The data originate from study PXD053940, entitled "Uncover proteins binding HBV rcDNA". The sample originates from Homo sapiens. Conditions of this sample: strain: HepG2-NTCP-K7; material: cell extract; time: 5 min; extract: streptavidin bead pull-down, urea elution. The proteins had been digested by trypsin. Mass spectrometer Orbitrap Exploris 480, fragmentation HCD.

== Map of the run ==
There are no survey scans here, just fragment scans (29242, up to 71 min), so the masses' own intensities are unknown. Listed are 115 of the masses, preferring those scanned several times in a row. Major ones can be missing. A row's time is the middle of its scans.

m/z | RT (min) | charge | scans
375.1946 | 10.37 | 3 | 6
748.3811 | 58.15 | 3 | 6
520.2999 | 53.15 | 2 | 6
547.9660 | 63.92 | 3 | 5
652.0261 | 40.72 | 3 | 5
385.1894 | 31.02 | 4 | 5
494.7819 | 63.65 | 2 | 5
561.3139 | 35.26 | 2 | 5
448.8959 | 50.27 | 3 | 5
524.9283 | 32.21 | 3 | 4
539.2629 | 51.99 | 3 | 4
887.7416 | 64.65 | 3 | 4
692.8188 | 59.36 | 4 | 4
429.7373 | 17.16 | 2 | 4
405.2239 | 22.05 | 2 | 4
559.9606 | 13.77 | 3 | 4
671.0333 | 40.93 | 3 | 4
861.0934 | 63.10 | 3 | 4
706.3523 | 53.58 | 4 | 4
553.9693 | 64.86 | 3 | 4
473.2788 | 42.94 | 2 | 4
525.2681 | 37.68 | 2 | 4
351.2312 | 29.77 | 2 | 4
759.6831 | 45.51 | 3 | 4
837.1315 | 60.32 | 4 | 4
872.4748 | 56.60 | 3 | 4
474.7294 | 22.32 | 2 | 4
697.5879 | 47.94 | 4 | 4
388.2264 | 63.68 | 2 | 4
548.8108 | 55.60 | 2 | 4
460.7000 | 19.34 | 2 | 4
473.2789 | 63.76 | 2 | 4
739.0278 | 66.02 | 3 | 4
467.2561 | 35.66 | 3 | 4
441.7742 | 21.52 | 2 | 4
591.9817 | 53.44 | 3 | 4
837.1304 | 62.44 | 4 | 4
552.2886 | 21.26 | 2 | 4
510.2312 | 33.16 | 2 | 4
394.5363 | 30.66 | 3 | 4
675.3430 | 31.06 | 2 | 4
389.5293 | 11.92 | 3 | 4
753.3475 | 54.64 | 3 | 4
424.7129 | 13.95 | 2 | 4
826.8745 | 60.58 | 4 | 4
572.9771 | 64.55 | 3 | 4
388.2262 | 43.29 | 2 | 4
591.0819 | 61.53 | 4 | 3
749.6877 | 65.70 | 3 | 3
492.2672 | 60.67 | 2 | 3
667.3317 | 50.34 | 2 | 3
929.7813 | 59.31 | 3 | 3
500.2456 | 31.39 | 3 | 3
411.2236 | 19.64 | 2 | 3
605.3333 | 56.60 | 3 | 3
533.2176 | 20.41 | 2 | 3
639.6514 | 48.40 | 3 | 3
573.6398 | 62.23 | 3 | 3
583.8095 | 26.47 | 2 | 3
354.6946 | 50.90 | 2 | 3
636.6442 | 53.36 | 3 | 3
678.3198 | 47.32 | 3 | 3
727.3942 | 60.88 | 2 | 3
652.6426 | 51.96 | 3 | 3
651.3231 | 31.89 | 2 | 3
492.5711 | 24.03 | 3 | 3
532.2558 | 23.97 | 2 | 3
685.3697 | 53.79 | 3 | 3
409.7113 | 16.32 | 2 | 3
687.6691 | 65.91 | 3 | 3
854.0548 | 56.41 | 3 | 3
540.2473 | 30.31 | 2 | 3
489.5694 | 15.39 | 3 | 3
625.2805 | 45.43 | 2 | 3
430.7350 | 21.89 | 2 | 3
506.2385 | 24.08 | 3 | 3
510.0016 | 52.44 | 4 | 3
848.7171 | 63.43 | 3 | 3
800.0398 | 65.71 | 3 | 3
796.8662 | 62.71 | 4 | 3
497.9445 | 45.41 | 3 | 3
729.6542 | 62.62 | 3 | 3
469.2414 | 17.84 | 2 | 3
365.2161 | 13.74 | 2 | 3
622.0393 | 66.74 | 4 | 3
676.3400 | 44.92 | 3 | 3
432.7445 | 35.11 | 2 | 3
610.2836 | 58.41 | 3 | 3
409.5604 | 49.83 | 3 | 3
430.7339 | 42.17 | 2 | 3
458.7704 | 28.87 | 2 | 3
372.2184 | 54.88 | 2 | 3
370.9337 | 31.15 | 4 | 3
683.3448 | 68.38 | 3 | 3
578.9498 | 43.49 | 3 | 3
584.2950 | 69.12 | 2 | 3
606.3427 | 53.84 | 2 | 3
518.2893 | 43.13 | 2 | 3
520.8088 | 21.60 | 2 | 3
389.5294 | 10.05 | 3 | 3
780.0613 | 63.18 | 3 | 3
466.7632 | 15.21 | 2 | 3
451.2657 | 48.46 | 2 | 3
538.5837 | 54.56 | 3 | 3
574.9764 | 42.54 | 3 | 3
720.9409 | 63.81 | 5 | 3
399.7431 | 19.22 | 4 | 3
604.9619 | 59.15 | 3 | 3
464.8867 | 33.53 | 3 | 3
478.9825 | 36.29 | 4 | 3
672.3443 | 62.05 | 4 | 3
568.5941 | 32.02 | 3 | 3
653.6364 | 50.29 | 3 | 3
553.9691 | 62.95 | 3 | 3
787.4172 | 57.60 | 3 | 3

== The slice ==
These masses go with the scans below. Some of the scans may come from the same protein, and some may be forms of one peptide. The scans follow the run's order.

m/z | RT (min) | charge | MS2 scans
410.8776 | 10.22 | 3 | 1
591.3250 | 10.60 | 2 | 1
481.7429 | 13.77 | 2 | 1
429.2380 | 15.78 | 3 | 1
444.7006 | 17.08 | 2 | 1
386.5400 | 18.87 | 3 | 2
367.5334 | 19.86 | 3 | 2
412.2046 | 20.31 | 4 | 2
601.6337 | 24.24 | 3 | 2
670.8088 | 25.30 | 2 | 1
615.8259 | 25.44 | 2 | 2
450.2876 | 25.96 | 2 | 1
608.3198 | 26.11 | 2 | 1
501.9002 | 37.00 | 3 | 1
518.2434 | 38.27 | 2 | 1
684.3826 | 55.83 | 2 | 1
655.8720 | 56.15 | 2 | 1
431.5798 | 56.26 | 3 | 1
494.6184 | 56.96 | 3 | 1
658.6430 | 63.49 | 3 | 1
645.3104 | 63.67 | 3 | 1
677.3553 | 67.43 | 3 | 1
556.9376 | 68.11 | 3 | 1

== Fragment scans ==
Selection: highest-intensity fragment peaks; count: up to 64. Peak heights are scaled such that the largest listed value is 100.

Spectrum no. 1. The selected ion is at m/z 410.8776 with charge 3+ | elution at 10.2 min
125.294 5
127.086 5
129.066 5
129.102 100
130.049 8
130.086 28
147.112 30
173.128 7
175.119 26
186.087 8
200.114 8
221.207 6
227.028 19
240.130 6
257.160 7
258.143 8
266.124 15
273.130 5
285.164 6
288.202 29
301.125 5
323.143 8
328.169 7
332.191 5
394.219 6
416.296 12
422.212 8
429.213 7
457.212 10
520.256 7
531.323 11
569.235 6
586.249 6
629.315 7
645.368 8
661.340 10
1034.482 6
Labelled peaks:
mz,ion
175.12,y1
288.20,y2
416.30,y3
531.32,y4
645.37,y5
200.11,b1
328.17,b2
457.21,b3
586.25,b4
257.16,y4-H2O++
569.24,b4-NH3
429.21,a3
Candidate: (carb)-RQEENDKLR, very likely
From: Spectrin alpha chain, non-erythrocytic 1 (SPTAN1, Q13813)

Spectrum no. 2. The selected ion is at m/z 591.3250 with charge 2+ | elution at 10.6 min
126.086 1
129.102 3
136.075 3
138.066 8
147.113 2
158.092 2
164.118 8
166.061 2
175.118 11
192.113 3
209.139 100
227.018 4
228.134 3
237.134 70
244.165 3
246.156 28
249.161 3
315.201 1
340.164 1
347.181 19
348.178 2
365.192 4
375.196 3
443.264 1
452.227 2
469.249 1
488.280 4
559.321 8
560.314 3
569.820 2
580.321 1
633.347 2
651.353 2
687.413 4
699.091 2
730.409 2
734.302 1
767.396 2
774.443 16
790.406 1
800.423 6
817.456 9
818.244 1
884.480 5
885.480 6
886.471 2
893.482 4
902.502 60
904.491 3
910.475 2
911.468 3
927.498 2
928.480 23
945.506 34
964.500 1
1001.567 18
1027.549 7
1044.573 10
Labelled peaks:
mz,ion
175.12,y1
246.16,y2
375.20,y3
488.28,y4
559.32,y5
730.41,y6
817.46,y7
945.51,y8
1044.57,y9
237.13,b2
365.19,b3
452.23,b4
158.09,y1-NH3
800.42,y7-NH3
927.50,y8-H2O
928.48,y8-NH3
1027.55,y9-NH3
347.18,b3-H2O
790.41,b7-NH3
209.14,a2
228.13,int. VQ
Candidate: HVQSK(carb)AIEAR, very likely
From: Spectrin alpha chain, non-erythrocytic 1 (SPTAN1, Q13813)

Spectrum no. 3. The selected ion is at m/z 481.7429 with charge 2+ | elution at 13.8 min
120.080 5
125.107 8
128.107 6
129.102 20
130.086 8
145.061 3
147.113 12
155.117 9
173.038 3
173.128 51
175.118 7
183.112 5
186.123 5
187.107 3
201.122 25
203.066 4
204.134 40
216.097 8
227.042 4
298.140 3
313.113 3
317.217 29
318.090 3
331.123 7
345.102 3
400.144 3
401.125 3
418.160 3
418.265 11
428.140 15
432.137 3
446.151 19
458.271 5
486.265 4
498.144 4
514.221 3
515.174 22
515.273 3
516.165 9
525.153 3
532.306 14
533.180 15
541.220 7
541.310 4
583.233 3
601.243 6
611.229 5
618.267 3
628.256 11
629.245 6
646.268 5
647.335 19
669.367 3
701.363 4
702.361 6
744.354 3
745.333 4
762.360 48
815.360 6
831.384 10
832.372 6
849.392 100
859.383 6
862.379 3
Labelled peaks:
mz,ion
147.11,y1
204.13,y2
317.22,y3
418.27,y4
532.31,y5
647.34,y6
762.36,y7
849.39,y8
201.12,b2
646.27,b6
129.10,y1-H2O
130.09,y1-NH3
186.12,y2-H2O
187.11,y2-NH3
744.35,y7-H2O
745.33,y7-NH3
831.38,y8-H2O
832.37,y8-NH3
183.11,b2-H2O
298.14,b3-H2O
628.26,b6-H2O
629.25,b6-NH3
173.13,a2
618.27,a6
203.07,int. SD
216.10,int. NT
313.11,int. DNT-H2O
318.09,int. SDD
331.12,int. DNT
345.10,int. DDN
432.14,int. SDDN
446.15,int. DDNT
Candidate: LSDDNTIGK, near certain
From: Spectrin alpha chain, non-erythrocytic 1 (SPTAN1, Q13813)

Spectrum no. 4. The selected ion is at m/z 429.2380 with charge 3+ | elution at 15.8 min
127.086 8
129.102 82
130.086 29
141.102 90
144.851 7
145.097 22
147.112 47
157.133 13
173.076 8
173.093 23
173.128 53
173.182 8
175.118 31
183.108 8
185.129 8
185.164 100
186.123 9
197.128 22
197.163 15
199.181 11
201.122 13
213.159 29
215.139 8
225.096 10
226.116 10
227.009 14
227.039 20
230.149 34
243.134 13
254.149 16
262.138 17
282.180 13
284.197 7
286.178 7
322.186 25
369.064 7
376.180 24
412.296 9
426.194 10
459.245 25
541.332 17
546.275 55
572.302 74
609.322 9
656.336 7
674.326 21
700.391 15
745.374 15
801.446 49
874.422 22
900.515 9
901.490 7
Labelled peaks:
mz,ion
175.12,y1
322.19,y2
459.25,y3
546.28,y4
674.33,y5
745.37,y6
874.42,y7
186.12,b1
412.30,b3
541.33,b4
282.18,b2-NH3
141.10,b2-H2O++
Candidate: (cam)-KLLEAQSHFR, toss-up / K(cam)LLEAQSHFR, long shot
The peaks do not settle the modification site.
From: Spectrin alpha chain, non-erythrocytic 1 (SPTAN1, Q13813), if the peptide is right

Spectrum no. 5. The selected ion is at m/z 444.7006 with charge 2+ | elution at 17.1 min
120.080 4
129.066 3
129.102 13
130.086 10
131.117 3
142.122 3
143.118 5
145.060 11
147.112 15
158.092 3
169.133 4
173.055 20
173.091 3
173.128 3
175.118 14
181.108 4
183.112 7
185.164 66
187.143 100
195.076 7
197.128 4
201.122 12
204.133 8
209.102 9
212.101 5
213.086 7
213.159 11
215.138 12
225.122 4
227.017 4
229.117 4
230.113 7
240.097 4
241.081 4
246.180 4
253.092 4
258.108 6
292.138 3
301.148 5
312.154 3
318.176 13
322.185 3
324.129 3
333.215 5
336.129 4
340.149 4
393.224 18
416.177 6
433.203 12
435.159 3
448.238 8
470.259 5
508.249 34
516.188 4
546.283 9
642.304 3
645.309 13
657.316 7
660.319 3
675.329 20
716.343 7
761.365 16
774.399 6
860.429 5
Labelled peaks:
mz,ion
175.12,y1
322.19,y2
393.22,y3
508.25,y4
645.31,y5
716.34,y6
173.06,b1
158.09,y1-NH3
145.06,a1
324.13,int. AHD
120.08,imm. F
Candidate: (carb)-EAHDAFR, very likely
From: Spectrin alpha chain, non-erythrocytic 1 (SPTAN1, Q13813)

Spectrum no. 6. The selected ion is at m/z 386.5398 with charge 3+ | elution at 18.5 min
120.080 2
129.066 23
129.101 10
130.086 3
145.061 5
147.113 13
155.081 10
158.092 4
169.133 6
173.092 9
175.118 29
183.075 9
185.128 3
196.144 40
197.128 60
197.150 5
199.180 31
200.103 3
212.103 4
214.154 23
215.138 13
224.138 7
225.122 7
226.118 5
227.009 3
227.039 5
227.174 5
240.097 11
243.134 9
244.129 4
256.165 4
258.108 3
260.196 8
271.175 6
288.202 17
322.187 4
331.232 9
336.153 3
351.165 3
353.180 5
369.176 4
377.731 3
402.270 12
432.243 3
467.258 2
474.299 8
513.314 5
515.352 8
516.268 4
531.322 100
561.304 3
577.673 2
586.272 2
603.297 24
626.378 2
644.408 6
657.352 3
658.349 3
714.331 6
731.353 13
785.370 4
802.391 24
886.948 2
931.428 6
Labelled peaks:
mz,ion
175.12,y1
322.19,y2
516.27,y3
603.30,y4
731.35,y5
802.39,y6
931.43,y7
227.17,b2
158.09,y1-NH3
586.27,y4-NH3
714.33,y5-NH3
785.37,y6-NH3
199.18,a2
120.08,imm. F
Candidate: LLEAQSH(cam)FR, very likely
From: Spectrin alpha chain, non-erythrocytic 1 (SPTAN1, Q13813)

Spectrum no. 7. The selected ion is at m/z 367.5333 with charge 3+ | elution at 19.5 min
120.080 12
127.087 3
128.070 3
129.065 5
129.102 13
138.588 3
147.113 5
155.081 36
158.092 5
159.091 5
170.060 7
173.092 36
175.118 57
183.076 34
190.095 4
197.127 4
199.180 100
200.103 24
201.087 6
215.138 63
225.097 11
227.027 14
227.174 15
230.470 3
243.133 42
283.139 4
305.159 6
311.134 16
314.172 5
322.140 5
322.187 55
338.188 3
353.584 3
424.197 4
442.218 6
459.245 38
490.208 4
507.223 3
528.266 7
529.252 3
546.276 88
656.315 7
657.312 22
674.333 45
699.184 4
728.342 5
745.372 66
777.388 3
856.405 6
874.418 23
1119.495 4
Relative to scan 6, this peptide measures about 57.02 Da lighter. The peaks in common include scan 6's b2, y1 and y2. Shifted by that mass: that scan's y3 to 459.25, y4 to 546.28, y5 to 674.33, y6 to 745.37, y7 to 874.42.
Labelled peaks:
mz,ion
175.12,y1
322.19,y2
459.25,y3
546.28,y4
674.33,y5
745.37,y6
874.42,y7
227.17,b2
158.09,y1-NH3
305.16,y2-NH3
442.22,y3-NH3
528.27,y4-H2O
529.25,y4-NH3
657.31,y5-NH3
728.34,y6-NH3
856.41,y7-H2O
199.18,a2
173.09,int. EA-CO
183.08,int. EA-H2O
200.10,int. AQ
201.09,int. EA
215.14,int. LE-CO
225.10,int. SH
243.13,int. LE
314.17,int. LEA
120.08,imm. F
Candidate: LLEAQSHFR, near certain
From: Spectrin alpha chain, non-erythrocytic 1 (SPTAN1, Q13813)

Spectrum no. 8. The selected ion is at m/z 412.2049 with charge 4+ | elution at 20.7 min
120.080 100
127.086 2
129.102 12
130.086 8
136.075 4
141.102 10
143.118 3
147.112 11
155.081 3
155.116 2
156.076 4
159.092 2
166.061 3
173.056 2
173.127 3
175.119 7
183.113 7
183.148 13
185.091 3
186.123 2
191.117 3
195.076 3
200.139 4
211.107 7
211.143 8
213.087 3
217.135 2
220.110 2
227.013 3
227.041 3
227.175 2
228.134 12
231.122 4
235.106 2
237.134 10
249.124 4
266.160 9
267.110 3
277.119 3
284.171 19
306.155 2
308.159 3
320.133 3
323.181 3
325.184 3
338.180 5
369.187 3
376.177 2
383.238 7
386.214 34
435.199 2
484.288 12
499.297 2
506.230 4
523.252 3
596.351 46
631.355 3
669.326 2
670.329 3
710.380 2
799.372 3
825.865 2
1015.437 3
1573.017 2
Labelled peaks:
mz,ion
147.11,y1
284.17,y2
383.24,y3
484.29,y4
631.36,y5
186.12,b1
323.18,b2
670.33,b5
799.37,b6
1015.44,b8
129.10,y1-H2O
130.09,y1-NH3
266.16,y2-H2O
306.16,b2-NH3
435.20,b3-NH3
506.23,b4-NH3
237.13,int. VH
249.12,int. FT
267.11,int. HE
277.12,int. FE
338.18,int. TVH
120.08,imm. F
Candidate: (cam)-KHEAFETDFTVHK, toss-up / K(cam)HEAFETDFTVHK, long shot
The peaks do not settle the modification site.
From: Spectrin alpha chain, non-erythrocytic 1 (SPTAN1, Q13813), if the peptide is right

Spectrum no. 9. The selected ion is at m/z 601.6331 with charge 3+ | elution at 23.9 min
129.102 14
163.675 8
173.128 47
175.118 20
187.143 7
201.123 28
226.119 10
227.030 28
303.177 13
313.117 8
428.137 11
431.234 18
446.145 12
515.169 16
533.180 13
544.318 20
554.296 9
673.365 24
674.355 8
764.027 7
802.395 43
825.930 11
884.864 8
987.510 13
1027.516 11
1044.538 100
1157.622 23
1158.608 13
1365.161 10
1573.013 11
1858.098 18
Against scan 3, the neutral mass is about 840.41 Da heavier. Recurring here: that scan's b2. Moved by the same mass: that scan's y1 to 987.51 (y7 here), y2 to 1044.54 (y8 here), y3 to 1157.62 (y9 here).
Labelled peaks:
mz,ion
175.12,y1
303.18,y2
431.23,y3
544.32,y4
673.37,y5
802.40,y6
987.51,y7
1044.54,y8
1157.62,y9
201.12,b2
1027.52,y8-NH3
173.13,a2
Candidate: LSDDNTIGK(cam)EEIQQR, likely
From: Spectrin alpha chain, non-erythrocytic 1 (SPTAN1, Q13813), if the peptide is right

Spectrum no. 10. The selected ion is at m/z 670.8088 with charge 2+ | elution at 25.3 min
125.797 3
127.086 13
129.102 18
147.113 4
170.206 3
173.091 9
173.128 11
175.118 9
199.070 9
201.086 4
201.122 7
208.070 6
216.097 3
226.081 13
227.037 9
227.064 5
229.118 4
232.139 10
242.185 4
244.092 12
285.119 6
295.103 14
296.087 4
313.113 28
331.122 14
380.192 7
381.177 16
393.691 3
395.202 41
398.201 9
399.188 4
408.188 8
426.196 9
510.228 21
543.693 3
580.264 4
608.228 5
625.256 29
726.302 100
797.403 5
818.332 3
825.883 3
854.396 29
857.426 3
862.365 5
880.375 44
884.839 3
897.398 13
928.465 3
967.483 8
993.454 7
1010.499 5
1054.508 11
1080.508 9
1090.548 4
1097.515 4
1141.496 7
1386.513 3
Labelled peaks:
mz,ion
175.12,y1
232.14,y2
395.20,y3
510.23,y4
625.26,y5
726.30,y6
897.40,y7
1097.52,y9
244.09,b2
331.12,b3
608.23,y5-NH3
880.38,y7-NH3
993.45,y8-NH3
226.08,b2-H2O
227.06,b2-NH3
313.11,b3-H2O
426.20,b4-H2O
216.10,a2
173.13,int. SL-CO
201.12,int. SL
Candidate: ENSLK(carb)TDDYGR, very likely
From: Spectrin alpha chain, non-erythrocytic 1 (SPTAN1, Q13813)

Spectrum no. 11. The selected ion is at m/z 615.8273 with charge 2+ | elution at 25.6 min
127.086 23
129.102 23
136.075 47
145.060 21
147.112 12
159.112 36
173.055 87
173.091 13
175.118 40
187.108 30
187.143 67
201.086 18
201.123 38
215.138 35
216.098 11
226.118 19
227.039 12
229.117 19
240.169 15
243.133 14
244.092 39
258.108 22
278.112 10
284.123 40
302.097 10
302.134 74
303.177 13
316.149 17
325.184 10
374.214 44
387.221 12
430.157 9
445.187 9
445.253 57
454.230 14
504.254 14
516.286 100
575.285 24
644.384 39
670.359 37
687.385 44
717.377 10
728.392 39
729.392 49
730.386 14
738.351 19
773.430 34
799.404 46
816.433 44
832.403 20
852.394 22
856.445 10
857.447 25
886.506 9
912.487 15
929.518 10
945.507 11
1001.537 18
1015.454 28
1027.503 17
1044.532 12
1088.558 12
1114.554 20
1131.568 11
Labelled peaks:
mz,ion
175.12,y1
303.18,y2
374.21,y3
445.25,y4
516.29,y5
687.39,y6
816.43,y7
929.52,y8
1044.53,y9
1131.57,y10
187.11,b2
302.13,b3
857.45,b8
670.36,y6-NH3
799.40,y7-NH3
912.49,y8-NH3
1027.50,y9-NH3
1114.55,y10-NH3
284.12,b3-H2O
159.11,a2
201.12,int. DL-CO
215.14,int. LE-CO
229.12,int. DL
243.13,int. LE
316.15,int. SDL
Candidate: VSDLEK(carb)AAAQR, very likely
From: Spectrin alpha chain, non-erythrocytic 1 (SPTAN1, Q13813)

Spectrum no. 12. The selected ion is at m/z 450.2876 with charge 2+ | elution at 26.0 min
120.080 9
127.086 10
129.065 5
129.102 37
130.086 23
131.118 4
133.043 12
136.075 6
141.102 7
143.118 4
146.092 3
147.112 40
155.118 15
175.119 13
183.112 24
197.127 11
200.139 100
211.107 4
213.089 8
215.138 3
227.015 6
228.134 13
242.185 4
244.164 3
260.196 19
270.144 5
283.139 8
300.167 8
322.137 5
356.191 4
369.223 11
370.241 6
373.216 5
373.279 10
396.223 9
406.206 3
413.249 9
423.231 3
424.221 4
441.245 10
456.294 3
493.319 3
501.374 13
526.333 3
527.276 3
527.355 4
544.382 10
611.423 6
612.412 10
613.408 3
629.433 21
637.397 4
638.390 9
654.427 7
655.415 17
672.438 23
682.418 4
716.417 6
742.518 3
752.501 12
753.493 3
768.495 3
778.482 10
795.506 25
Labelled peaks:
mz,ion
147.11,y1
260.20,y2
373.28,y3
544.38,y4
672.44,y5
228.13,b2
356.19,b3
129.10,y1-H2O
130.09,y1-NH3
242.19,y2-H2O
527.36,y4-NH3
655.42,y5-NH3
768.50,y6-NH3
211.11,b2-NH3
200.14,a2
413.25,int. LQK(carb)
526.33,int. LQK(carb)I
Candidate: NLQK(carb)IIK, very likely
From: Spectrin alpha chain, non-erythrocytic 1 (SPTAN1, Q13813) (or a close relative)

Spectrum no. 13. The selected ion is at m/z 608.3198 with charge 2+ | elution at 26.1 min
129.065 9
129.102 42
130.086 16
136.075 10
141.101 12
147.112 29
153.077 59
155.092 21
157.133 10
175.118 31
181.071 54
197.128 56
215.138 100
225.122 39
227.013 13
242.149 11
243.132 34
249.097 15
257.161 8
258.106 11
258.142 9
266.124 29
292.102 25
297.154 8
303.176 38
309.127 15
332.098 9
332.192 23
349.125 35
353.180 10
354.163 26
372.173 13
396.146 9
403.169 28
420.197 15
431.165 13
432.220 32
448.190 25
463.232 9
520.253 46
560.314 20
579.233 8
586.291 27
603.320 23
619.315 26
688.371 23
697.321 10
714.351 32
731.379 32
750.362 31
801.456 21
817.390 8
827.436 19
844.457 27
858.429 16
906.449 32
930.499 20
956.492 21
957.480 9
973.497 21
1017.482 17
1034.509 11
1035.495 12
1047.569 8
Labelled peaks:
mz,ion
175.12,y1
303.18,y2
432.22,y3
603.32,y4
731.38,y5
844.46,y6
973.50,y7
243.13,b2
372.17,b3
586.29,y4-NH3
714.35,y5-NH3
827.44,y6-NH3
956.49,y7-NH3
225.12,b2-H2O
354.16,b3-H2O
215.14,a2
Candidate: ELELQK(carb)EQR, very likely
From: Spectrin alpha chain, non-erythrocytic 1 (SPTAN1, Q13813)

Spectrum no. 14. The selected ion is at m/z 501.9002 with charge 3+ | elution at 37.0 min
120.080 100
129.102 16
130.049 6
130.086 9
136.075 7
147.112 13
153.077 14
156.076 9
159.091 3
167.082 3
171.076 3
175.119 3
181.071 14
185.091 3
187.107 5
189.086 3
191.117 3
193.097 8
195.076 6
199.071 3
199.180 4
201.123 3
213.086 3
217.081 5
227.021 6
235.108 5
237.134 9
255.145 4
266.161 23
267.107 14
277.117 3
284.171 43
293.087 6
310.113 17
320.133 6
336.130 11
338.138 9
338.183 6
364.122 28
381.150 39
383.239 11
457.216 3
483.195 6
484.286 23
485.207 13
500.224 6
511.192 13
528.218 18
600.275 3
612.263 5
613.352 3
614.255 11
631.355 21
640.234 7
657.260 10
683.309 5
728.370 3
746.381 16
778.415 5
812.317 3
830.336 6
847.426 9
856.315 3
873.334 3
Labelled peaks:
mz,ion
147.11,y1
284.17,y2
383.24,y3
484.29,y4
631.36,y5
746.38,y6
847.43,y7
181.07,b1
310.11,b2
381.15,b3
528.22,b4
657.26,b5
873.33,b7
129.10,y1-H2O
130.09,y1-NH3
266.16,y2-H2O
728.37,y6-H2O
153.08,a1
500.22,a4
189.09,int. TD-CO
199.07,int. TD-H2O
201.12,int. TV
217.08,int. TD
237.13,int. VH
277.12,int. FE
338.18,int. TVH
120.08,imm. F
Candidate: (carb)-HEAFETDFTVHK, very likely
From: Spectrin alpha chain, non-erythrocytic 1 (SPTAN1, Q13813)

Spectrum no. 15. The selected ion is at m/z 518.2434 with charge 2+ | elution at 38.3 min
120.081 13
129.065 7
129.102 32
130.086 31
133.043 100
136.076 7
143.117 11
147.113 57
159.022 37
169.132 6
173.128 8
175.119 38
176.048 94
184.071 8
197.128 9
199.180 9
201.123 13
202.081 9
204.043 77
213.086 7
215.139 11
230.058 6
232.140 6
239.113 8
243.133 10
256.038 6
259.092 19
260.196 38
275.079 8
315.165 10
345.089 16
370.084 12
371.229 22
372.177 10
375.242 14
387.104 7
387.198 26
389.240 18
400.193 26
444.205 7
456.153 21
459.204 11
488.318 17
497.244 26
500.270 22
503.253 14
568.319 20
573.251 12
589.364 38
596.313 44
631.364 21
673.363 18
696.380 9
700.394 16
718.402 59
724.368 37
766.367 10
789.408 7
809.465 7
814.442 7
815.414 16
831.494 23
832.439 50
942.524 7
Labelled peaks:
mz,ion
147.11,y1
260.20,y2
389.24,y3
631.36,y5
718.40,y6
832.44,y7
204.04,b1
129.10,y1-H2O
130.09,y1-NH3
371.23,y3-H2O
500.27,y4-H2O
700.39,y6-H2O
815.41,y7-NH3
387.10,b3-H2O
176.05,a1
315.17,int. NSL
372.18,int. LEE
444.21,int. NSLE
459.20,int. SLEE
133.04,imm. C(cam)
Candidate: (carb)-C(cam)NSLEEIK, very likely
From: Spectrin alpha chain, non-erythrocytic 1 (SPTAN1, Q13813)

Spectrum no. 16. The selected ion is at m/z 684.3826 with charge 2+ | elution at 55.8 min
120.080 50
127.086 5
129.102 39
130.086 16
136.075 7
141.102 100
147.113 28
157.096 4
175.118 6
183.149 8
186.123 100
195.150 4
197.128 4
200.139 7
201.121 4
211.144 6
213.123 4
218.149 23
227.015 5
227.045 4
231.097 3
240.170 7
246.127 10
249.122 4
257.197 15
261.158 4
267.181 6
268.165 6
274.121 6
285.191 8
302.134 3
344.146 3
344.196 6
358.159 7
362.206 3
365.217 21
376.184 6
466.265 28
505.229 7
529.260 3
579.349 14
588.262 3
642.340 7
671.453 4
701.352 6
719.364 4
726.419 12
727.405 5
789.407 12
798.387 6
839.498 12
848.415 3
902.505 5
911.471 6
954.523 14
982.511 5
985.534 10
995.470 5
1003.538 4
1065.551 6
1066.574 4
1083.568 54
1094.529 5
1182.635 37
Labelled peaks:
mz,ion
147.11,y1
218.15,y2
365.22,y3
466.27,y4
579.35,y5
726.42,y6
839.50,y7
954.52,y8
1083.57,y9
1182.64,y10
186.12,b1
285.19,b2
529.26,b4
642.34,b5
789.41,b6
902.51,b7
1003.54,b8
129.10,y1-H2O
130.09,y1-NH3
200.14,y2-H2O
201.12,y2-NH3
1065.55,y9-H2O
267.18,b2-H2O
268.17,b2-NH3
985.53,b8-H2O
257.20,a2
249.12,int. TF
261.16,int. LF
344.15,int. VED
344.20,int. FLT-H2O
358.16,int. EDL
362.21,int. FLT
376.18,int. DLF
505.23,int. EDLF
120.08,imm. F
Candidate: (cam)-KVEDLFLTFAK, likely / K(cam)VEDLFLTFAK, long shot
The peaks do not settle the modification site.
From: Spectrin alpha chain, non-erythrocytic 1 (SPTAN1, Q13813)

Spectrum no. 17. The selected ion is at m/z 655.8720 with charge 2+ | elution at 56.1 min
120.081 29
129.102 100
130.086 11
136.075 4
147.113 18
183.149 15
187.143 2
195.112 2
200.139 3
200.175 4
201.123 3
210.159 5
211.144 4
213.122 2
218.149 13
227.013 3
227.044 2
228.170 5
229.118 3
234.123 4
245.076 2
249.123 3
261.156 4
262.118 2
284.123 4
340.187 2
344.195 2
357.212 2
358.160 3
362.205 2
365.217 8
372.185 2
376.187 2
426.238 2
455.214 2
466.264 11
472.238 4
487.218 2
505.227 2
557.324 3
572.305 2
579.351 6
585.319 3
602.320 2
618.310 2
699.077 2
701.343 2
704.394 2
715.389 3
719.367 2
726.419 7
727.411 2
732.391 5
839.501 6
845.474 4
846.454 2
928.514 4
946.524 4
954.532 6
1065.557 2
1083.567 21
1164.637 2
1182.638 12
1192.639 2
Labelled peaks:
mz,ion
147.11,y1
218.15,y2
365.22,y3
466.26,y4
579.35,y5
726.42,y6
839.50,y7
954.53,y8
1083.57,y9
1182.64,y10
228.17,b2
357.21,b3
472.24,b4
585.32,b5
732.39,b6
845.47,b7
946.52,b8
1164.64,b10
129.10,y1-H2O
130.09,y1-NH3
200.14,y2-H2O
201.12,y2-NH3
1065.56,y9-H2O
210.16,b2-H2O
211.14,b2-NH3
340.19,b3-NH3
455.21,b4-NH3
928.51,b8-H2O
200.18,a2
557.32,a5
704.39,a6
229.12,int. VE
245.08,int. ED
249.12,int. TF
344.20,int. FLT-H2O
358.16,int. EDL
362.21,int. FLT
376.19,int. DLF
505.23,int. EDLF
120.08,imm. F
Candidate: KVEDLFLTFAK, near certain
From: Spectrin alpha chain, non-erythrocytic 1 (SPTAN1, Q13813)

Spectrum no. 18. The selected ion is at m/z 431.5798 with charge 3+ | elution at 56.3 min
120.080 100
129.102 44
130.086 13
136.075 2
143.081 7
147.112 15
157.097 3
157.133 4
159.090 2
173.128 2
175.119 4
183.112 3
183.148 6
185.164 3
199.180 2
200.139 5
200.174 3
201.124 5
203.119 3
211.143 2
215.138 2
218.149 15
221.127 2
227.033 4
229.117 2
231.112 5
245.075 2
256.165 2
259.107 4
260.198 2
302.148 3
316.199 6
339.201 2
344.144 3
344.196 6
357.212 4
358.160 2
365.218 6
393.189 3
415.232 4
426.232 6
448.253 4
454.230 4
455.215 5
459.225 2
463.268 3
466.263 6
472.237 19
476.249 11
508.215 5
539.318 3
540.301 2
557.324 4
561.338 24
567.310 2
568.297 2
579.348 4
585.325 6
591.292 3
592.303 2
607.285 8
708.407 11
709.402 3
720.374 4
Labelled peaks: none
Candidate: unknown

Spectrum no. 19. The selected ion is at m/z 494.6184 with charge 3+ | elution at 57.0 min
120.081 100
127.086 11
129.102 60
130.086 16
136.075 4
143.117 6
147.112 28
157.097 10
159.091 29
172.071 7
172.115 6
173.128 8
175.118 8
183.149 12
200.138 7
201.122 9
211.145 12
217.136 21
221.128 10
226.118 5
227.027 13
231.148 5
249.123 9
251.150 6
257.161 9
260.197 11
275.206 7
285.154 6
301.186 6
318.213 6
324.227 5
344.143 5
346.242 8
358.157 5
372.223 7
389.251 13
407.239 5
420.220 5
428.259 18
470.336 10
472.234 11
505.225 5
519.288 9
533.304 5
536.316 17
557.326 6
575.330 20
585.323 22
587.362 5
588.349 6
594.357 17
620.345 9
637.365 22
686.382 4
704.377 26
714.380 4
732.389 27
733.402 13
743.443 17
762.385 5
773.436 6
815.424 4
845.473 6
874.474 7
Relative to scan 17, this peptide measures about 171.10 Da heavier. Recurring here: that scan's b4, b5, b6, b7 and y1. Shifted by that mass: that scan's y2 to 389.25 (y3 here), y3 to 536.32 (y4 here), y4 to 637.37 (y5 here).
Labelled peaks:
mz,ion
147.11,y1
318.21,y2
389.25,y3
536.32,y4
637.37,y5
472.23,b4
585.32,b5
732.39,b6
845.47,b7
129.10,y1-H2O
130.09,y1-NH3
301.19,y2-NH3
372.22,y3-NH3
519.29,y4-NH3
620.35,y5-NH3
211.15,b2-NH3
714.38,b6-H2O
557.33,a5
344.14,int. VED
358.16,int. EDL
505.23,int. EDLF
120.08,imm. F
Candidate: KVEDLFLTFAK(carb)K, very likely
From: Spectrin alpha chain, non-erythrocytic 1 (SPTAN1, Q13813)

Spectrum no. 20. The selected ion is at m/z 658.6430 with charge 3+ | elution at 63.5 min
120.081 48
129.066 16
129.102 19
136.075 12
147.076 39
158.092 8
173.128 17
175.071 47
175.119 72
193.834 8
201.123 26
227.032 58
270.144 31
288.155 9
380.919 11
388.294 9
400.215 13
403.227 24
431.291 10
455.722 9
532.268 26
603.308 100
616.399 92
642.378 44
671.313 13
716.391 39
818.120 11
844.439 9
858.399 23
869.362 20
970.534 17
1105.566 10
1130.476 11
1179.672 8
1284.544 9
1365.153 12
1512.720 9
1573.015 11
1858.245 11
Labelled peaks:
mz,ion
175.12,y1
403.23,y3
532.27,y4
603.31,y5
716.39,y6
844.44,y7
1105.57,y9
1512.72,y13
175.07,b2
288.16,b3
869.36,b9
1130.48,b11
158.09,y1-NH3
270.14,b3-H2O
147.08,a2
173.13,int. SL-CO
201.12,int. SL
120.08,imm. F
Candidate: SSLSSAQADFNQLAELDR with a sodium ion in place of a proton (+21.982 Da); the site is not settled, very likely
From: Spectrin alpha chain, non-erythrocytic 1 (SPTAN1, Q13813)

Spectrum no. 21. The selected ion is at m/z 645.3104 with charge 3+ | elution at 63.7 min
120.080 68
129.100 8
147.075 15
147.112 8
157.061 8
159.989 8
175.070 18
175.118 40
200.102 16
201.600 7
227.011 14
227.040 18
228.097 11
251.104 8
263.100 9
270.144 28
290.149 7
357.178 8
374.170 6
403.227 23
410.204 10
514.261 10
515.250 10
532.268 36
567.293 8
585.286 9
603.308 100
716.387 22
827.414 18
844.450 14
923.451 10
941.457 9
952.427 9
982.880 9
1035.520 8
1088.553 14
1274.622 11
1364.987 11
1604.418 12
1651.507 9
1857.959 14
Labelled peaks:
mz,ion
175.12,y1
290.15,y2
403.23,y3
532.27,y4
603.31,y5
716.39,y6
844.45,y7
175.07,b2
357.18,b4
515.25,b6
514.26,y4-H2O
827.41,y7-NH3
941.46,y8-NH3
1088.55,y9-NH3
1274.62,y11-NH3
157.06,b2-H2O
270.14,b3-H2O
147.08,a2
200.10,int. AQ
228.10,int. S(-h2o)SA
263.10,int. DF
120.08,imm. F
Candidate: SSLS(-h2o)SAQADFNQLAELDR, long shot / SSLSS(-h2o)AQADFNQLAELDR, long shot / SSLSSAQAD(-h2o)FNQLAELDR, long shot
The peaks do not settle the modification site.
From: Spectrin alpha chain, non-erythrocytic 1 (SPTAN1, Q13813), if the peptide is right

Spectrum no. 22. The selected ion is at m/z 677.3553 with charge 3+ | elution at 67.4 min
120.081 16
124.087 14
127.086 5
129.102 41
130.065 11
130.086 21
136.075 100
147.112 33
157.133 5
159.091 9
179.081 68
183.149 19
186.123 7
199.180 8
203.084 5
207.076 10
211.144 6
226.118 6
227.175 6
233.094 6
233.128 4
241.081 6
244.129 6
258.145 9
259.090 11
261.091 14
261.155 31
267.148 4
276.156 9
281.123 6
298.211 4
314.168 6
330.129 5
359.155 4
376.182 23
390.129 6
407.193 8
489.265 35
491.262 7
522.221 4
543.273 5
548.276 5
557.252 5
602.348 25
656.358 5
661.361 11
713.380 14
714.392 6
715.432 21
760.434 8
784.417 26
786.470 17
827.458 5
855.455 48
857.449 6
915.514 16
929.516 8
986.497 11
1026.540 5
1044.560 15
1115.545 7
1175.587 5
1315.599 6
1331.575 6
Labelled peaks:
mz,ion
147.11,y1
261.16,y2
376.18,y3
489.27,y4
602.35,y5
715.43,y6
786.47,y7
915.51,y8
1044.56,y9
1175.59,y10
186.12,b1
543.27,b4
656.36,b5
713.38,b6
784.42,b7
855.46,b8
986.50,b9
1115.55,b10
129.10,y1-H2O
130.09,y1-NH3
244.13,y2-NH3
359.16,y3-NH3
1026.54,y9-H2O
827.46,a8
199.18,int. LI-CO
203.08,int. AM
227.18,int. LI
233.09,int. ME-CO
241.08,int. EE-H2O
259.09,int. EE
261.09,int. ME
298.21,int. ALI
314.17,int. EAL
330.13,int. EEA
390.13,int. MEE
Candidate: (cam)-KIEDLGAAMEEALILDNK, toss-up / K(cam)IEDLGAAMEEALILDNK, long shot / KIED(cam)LGAAMEEALILDNK, long shot / KIE(cam)DLGAAMEEALILDNK, long shot
The peaks do not settle the modification site.
From: Spectrin alpha chain, non-erythrocytic 1 (SPTAN1, Q13813)

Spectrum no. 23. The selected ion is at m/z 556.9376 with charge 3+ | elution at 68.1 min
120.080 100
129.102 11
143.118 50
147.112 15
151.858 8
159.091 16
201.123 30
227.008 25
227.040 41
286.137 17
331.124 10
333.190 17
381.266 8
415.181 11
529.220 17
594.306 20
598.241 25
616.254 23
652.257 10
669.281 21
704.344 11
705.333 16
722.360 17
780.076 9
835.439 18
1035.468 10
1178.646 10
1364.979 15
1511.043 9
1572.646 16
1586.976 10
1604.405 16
Labelled peaks:
mz,ion
147.11,y1
333.19,y2
594.31,y4
722.36,y5
835.44,y6
286.14,b2
415.18,b3
529.22,b4
616.25,b5
129.10,y1-H2O
705.33,y5-NH3
598.24,b5-H2O
669.28,b6-H2O
143.12,a1
331.12,int. ENS
120.08,imm. F
159.09,imm. W
Candidate: (cam)-LDENSAFLQFNWK, likely
From: Spectrin alpha chain, non-erythrocytic 1 (SPTAN1, Q13813), if the peptide is right

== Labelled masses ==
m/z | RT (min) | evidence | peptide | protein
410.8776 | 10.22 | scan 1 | (carb)-RQEENDKLR | SPTAN1
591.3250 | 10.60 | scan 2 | HVQSK(carb)AIEAR | SPTAN1
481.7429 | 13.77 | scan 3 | LSDDNTIGK | SPTAN1
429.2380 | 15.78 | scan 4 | (cam)-KLLEAQSHFR (only a guess) | SPTAN1, if the peptide is right
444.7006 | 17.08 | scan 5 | (carb)-EAHDAFR | SPTAN1
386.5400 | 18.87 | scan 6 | LLEAQSH(cam)FR | SPTAN1
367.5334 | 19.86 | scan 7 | LLEAQSHFR | SPTAN1
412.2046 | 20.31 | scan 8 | (cam)-KHEAFETDFTVHK (uncertain) | SPTAN1, if the peptide is right
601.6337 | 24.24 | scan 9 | LSDDNTIGK(cam)EEIQQR (uncertain) | SPTAN1, if the peptide is right
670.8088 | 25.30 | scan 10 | ENSLK(carb)TDDYGR | SPTAN1
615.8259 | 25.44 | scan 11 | VSDLEK(carb)AAAQR | SPTAN1
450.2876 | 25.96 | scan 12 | NLQK(carb)IIK | SPTAN1 (or a close relative)
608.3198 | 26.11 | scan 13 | ELELQK(carb)EQR | SPTAN1
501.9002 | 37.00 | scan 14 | (carb)-HEAFETDFTVHK | SPTAN1
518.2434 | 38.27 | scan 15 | (carb)-C(cam)NSLEEIK | SPTAN1
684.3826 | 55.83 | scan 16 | (cam)-KVEDLFLTFAK (site uncertain) | SPTAN1
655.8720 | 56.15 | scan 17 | KVEDLFLTFAK | SPTAN1
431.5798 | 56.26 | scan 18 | no label | -
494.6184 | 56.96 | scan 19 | KVEDLFLTFAK(carb)K | SPTAN1
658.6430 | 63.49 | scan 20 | SSLSSAQADFNQLAELDR plus a sodium ion in place of a proton (+21.982 Da), site not determined | SPTAN1
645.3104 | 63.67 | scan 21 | SSLS(-h2o)SAQADFNQLAELDR (only a guess) | SPTAN1, if the peptide is right
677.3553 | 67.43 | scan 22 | (cam)-KIEDLGAAMEEALILDNK (site uncertain) | SPTAN1
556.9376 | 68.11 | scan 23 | (cam)-LDENSAFLQFNWK (uncertain) | SPTAN1, if the peptide is right

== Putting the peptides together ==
- Scans 1, 2, 3, 5, 6, 7, 10, 11, 12, 13, 14, 15, 16, 17, 19, 20 and 22: 15 peptides of Spectrin alpha chain, non-erythrocytic 1 (SPTAN1, Q13813). These scans cover residues 1830-1838, 1912-1923, 1958-1968, 1996-2006, 2048-2057, 2079-2099, 2120-2127, 2131-2155, 2181-2187, 2190-2207 and 2264-2281 of its 2472 residues. 1 of the peptides could also come from a close relative. Scans 4, 8, 9, 21 and 23 may belong here too.